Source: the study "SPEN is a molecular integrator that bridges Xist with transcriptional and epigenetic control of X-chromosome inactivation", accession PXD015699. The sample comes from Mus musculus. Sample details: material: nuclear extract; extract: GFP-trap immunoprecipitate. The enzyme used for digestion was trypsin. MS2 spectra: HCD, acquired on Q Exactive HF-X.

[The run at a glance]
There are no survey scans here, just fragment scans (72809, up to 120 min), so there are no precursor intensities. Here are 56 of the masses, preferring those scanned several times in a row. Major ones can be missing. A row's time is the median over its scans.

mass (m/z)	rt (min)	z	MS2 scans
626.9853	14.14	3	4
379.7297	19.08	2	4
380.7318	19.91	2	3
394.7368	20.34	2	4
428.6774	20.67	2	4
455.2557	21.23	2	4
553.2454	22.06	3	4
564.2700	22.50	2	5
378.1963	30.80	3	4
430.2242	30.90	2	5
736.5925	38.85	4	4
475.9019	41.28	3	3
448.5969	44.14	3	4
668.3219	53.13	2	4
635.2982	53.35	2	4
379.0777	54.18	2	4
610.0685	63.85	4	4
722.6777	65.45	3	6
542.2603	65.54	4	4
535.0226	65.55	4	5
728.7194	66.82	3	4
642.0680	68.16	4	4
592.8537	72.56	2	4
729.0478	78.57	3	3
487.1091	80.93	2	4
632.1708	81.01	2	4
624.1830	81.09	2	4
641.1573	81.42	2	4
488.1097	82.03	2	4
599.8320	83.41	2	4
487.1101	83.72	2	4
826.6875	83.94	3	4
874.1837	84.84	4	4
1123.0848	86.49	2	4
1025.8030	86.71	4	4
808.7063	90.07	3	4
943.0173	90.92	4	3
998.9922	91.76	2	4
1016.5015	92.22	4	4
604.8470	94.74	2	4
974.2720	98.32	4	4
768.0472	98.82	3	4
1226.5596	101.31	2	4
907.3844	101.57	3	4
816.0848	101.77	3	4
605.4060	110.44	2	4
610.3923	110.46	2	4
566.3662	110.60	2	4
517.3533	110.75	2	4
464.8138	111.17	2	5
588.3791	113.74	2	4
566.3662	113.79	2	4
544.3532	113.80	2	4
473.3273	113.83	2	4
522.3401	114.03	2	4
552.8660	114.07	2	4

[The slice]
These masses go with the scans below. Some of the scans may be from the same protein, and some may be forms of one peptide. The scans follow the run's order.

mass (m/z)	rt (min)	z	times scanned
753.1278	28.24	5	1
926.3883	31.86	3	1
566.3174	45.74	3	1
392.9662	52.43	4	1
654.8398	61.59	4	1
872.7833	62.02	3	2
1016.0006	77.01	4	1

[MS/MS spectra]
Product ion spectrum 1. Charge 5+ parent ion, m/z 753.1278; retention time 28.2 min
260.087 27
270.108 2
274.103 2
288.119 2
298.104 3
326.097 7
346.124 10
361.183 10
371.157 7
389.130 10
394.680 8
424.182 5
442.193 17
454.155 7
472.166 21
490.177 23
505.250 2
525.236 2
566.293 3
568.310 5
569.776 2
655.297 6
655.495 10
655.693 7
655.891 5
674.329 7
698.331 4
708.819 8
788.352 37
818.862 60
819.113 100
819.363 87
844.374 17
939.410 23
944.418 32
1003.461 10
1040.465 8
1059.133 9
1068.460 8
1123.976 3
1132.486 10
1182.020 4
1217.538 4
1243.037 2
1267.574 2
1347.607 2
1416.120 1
What it could be: {"SGDETPGSEAPGDKAVEEQGDDQDSEKSKPAGSDGER": "high"}
Peaks accounted for:
b3: 260.087
int(PGD): 270.108
int(GSE): 274.103
int(SEA): 288.119
int(DET): 346.124
y3: 361.183
int(PGSE): 371.157
b4: 389.130
y8++: 394.680
int(PGSEA): 442.193
b5-H2O: 472.166
b5: 490.177
y11++: 566.293
int(PGDKAV): 568.310
y13++: 674.329
y8: 788.352
y16-H2O++: 844.374
y18++: 939.410
y27+++: 944.418
y31+++: 1059.133
y21-NH3++: 1123.976
y21++: 1132.486
y22++: 1182.020
y23++: 1217.538
y27++: 1416.120

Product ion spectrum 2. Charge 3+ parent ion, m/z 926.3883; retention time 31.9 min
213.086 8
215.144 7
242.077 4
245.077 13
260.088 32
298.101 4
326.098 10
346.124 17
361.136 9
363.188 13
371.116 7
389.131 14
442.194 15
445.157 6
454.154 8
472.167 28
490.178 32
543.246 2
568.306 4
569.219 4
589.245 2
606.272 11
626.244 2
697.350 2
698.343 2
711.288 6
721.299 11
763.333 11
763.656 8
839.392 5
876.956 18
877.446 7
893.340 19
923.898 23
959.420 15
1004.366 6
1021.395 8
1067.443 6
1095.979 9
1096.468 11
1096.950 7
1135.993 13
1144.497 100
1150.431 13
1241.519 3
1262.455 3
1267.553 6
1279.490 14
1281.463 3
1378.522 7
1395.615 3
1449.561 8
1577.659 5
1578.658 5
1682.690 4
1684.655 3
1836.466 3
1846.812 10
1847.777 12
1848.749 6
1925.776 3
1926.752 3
Compared with scan 1, this peptide measures about 984.46 Da lighter. Recurring here: that scan's b3, b4 and b5. Moved by the same mass, divided by the ion's charge: scan 1's y27++ to 923.898 (y17++ here).
What it could be: {"SGDETPGSEAPGDKAVEEQGDDQDSEK": "very high"}
Peaks accounted for:
b3-H2O: 242.077
int(DE): 245.077
b3: 260.088
int(DET): 346.124
a4: 361.136
y3: 363.188
b4-H2O: 371.116
b4: 389.131
int(PGSEA): 442.194
b5-H2O: 472.167
b5: 490.178
int(PGDKAV): 568.306
b6-H2O: 569.219
y5-NH3: 589.245
y5: 606.272
b7-H2O: 626.244
y6: 721.299
y8: 893.340
y17++: 923.898
y18++: 959.420
y9-NH3: 1004.366
y9: 1021.395
y20++: 1067.443
y21++: 1095.979
y22-NH3++: 1135.993
y22++: 1144.497
y10: 1150.431
y11-NH3: 1262.455
y11: 1279.490
y17: 1846.812

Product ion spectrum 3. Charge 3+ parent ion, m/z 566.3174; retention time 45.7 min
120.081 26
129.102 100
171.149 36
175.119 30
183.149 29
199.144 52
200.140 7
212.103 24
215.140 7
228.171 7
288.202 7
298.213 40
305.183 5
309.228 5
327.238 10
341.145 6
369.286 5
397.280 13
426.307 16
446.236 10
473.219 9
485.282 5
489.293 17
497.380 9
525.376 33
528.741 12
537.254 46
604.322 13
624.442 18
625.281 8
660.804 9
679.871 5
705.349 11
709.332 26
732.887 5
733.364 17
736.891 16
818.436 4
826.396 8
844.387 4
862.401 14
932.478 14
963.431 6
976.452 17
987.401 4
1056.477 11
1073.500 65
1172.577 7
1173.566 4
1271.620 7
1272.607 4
What it could be: {"KVVVVVPNEEDWKR": "very high"}
Peaks accounted for:
int(VV-CO): 171.149
y1: 175.119
int(VV): 199.144
int(PN): 212.103
b2: 228.171
int(VVV): 298.213
b3-H2O: 309.228
b3: 327.238
int(PNE): 341.145
int(VVVV): 397.280
b4: 426.307
y3: 489.293
a5: 497.380
b5: 525.376
y8-NH3++: 528.741
y8++: 537.254
y4: 604.322
b6: 624.442
y5: 733.364
y6-H2O: 844.387
y6: 862.401
y7: 976.452
y8-NH3: 1056.477
y8: 1073.500
y9: 1172.577
y10: 1271.620

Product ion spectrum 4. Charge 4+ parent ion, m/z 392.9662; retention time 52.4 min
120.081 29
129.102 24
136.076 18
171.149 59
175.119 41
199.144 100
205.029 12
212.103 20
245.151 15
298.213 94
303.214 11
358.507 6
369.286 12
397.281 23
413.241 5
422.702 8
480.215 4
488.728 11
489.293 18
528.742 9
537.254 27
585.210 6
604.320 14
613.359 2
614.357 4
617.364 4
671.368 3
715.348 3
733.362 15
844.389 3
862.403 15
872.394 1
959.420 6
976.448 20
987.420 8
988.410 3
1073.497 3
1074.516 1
Compared with scan 3, the neutral mass is about 128.09 Da lighter. The peaks in common include that scan's y1, y3, y4, y5, y6, y7, y8 and y8++. Moved by the same mass: that scan's b3 to 199.144 (b2 here), b4 to 298.213 (b3 here), b5 to 397.281 (b4 here).
What it could be: {"VVVVVPNEEDWKR": "very high"}
Peaks accounted for:
a2: 171.149
y1: 175.119
b2: 199.144
int(PN): 212.103
y3++: 245.151
b3: 298.213
y2: 303.214
y8+++: 358.507
a4: 369.286
b4: 397.281
y6-H2O++: 422.702
y7-NH3++: 480.215
y7++: 488.728
y3: 489.293
y8-NH3++: 528.742
y8++: 537.254
y4: 604.320
y5-H2O: 715.348
y5: 733.362
y6-H2O: 844.389
y6: 862.403
y7-NH3: 959.420
y7: 976.448
y8: 1073.497

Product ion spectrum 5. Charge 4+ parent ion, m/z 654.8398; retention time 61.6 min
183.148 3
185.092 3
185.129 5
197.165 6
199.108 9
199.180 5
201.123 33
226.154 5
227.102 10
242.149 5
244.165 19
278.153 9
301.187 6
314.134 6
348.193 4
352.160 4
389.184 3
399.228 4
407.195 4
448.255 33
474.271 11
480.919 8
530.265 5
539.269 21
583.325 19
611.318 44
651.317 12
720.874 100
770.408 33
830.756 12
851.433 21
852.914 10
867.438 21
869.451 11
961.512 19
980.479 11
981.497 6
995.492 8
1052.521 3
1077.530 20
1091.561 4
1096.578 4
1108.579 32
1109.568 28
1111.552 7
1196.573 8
What it could be: {"RLELRKEVEGDDVPESIMLEMK": "high"}
Peaks accounted for:
int(PE-CO): 199.108
int(SI): 201.123
int(PE): 227.102
y2: 278.153
int(PES): 314.134
y3-H2O: 389.184
y3: 407.195
b12+++: 480.919
y9-H2O++: 530.265
y9++: 539.269
y5: 651.317
b12++: 720.874
b13++: 770.408
y7: 851.433
y8: 980.479
y9: 1077.530
b19-H2O++: 1096.578
y19++: 1109.568

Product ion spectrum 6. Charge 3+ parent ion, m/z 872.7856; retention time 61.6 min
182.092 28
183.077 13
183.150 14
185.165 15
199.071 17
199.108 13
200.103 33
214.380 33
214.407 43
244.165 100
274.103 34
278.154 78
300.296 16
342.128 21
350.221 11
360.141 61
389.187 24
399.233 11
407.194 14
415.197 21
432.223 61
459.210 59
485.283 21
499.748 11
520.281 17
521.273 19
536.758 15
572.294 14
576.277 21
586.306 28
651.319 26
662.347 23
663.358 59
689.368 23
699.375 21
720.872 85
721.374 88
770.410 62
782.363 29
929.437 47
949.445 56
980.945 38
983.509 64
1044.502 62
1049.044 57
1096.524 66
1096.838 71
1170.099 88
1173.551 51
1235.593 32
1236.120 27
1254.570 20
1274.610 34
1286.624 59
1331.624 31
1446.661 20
Same neutral mass as scan 5, at another charge and at about the same time. Shared peaks include that scan's b12++, b13++, y2, y3 and y5.
What it could be: {"RLELRKEVEGDDVPESIMLEMK": "high"}
Peaks accounted for:
y2: 278.154
y3-H2O: 389.187
b3: 399.233
y3: 407.194
y4: 520.281
y5: 651.319
b11++: 663.358
b12++: 720.872
b12++ M+1: 721.374
b13++: 770.410
b17++: 983.509
y18-NH3++: 1044.502
b18++: 1049.044
b20++: 1170.099
y11-NH3: 1274.610
y13-NH3: 1446.661

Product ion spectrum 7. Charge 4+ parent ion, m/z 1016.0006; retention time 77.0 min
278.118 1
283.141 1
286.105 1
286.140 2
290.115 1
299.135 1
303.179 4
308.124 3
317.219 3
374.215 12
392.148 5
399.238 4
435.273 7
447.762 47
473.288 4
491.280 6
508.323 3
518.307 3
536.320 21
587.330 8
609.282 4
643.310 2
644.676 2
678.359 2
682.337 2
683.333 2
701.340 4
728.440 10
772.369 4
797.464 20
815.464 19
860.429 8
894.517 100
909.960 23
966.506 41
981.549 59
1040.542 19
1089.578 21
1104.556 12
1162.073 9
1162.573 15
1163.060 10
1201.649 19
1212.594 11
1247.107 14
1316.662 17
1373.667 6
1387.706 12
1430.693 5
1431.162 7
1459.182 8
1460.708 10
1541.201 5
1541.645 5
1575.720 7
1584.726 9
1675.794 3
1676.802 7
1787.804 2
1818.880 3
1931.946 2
What it could be: {"ALIHTPPQRPQDDYSVLFEDTSYADGYSPPLNVAQR": "very high"}
Peaks accounted for:
int(GYS-H2O): 290.115
y2: 303.179
int(GYS): 308.124
y3: 374.215
int(FED): 392.148
y7++: 399.238
b4: 435.273
y8++: 447.762
y4: 473.288
y9++: 491.280
a5: 508.323
b5-H2O: 518.307
b5: 536.320
y5: 587.330
b17+++: 644.676
y7: 797.464
b15++: 860.429
y8: 894.517
b16++: 909.960
b17++: 966.506
y9: 981.549
b19++: 1104.556
b20++: 1162.073
y21-H2O++: 1162.573
y21-NH3++: 1163.060
y11: 1201.649
b21++: 1212.594
b22-H2O++: 1247.107
y12: 1316.662
y13: 1387.706
b25++: 1430.693
b26++: 1459.182
b28-NH3++: 1575.720

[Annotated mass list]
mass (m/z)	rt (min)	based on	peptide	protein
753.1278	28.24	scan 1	SGDETPGSEAPGDKAVEEQGDDQDSEKSKPAGSDGER	Hnrnpul2
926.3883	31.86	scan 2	SGDETPGSEAPGDKAVEEQGDDQDSEK	Hnrnpul2
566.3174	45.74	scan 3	KVVVVVPNEEDWKR	Hnrnpul2
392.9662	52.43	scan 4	VVVVVPNEEDWKR	Hnrnpul2
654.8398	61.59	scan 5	RLELRKEVEGDDVPESIMLEMK	Hnrnpul2
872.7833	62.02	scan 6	RLELRKEVEGDDVPESIMLEMK	Hnrnpul2
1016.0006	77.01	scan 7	ALIHTPPQRPQDDYSVLFEDTSYADGYSPPLNVAQR	Sgf29

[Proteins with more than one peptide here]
- Scans 1, 2, 3, 4, 5 and 6: 5 peptides of Heterogeneous nuclear ribonucleoprotein U-like protein 2 (Hnrnpul2, Q00PI9). These scans cover residues 159-195 and 556-591 of its 745 residues.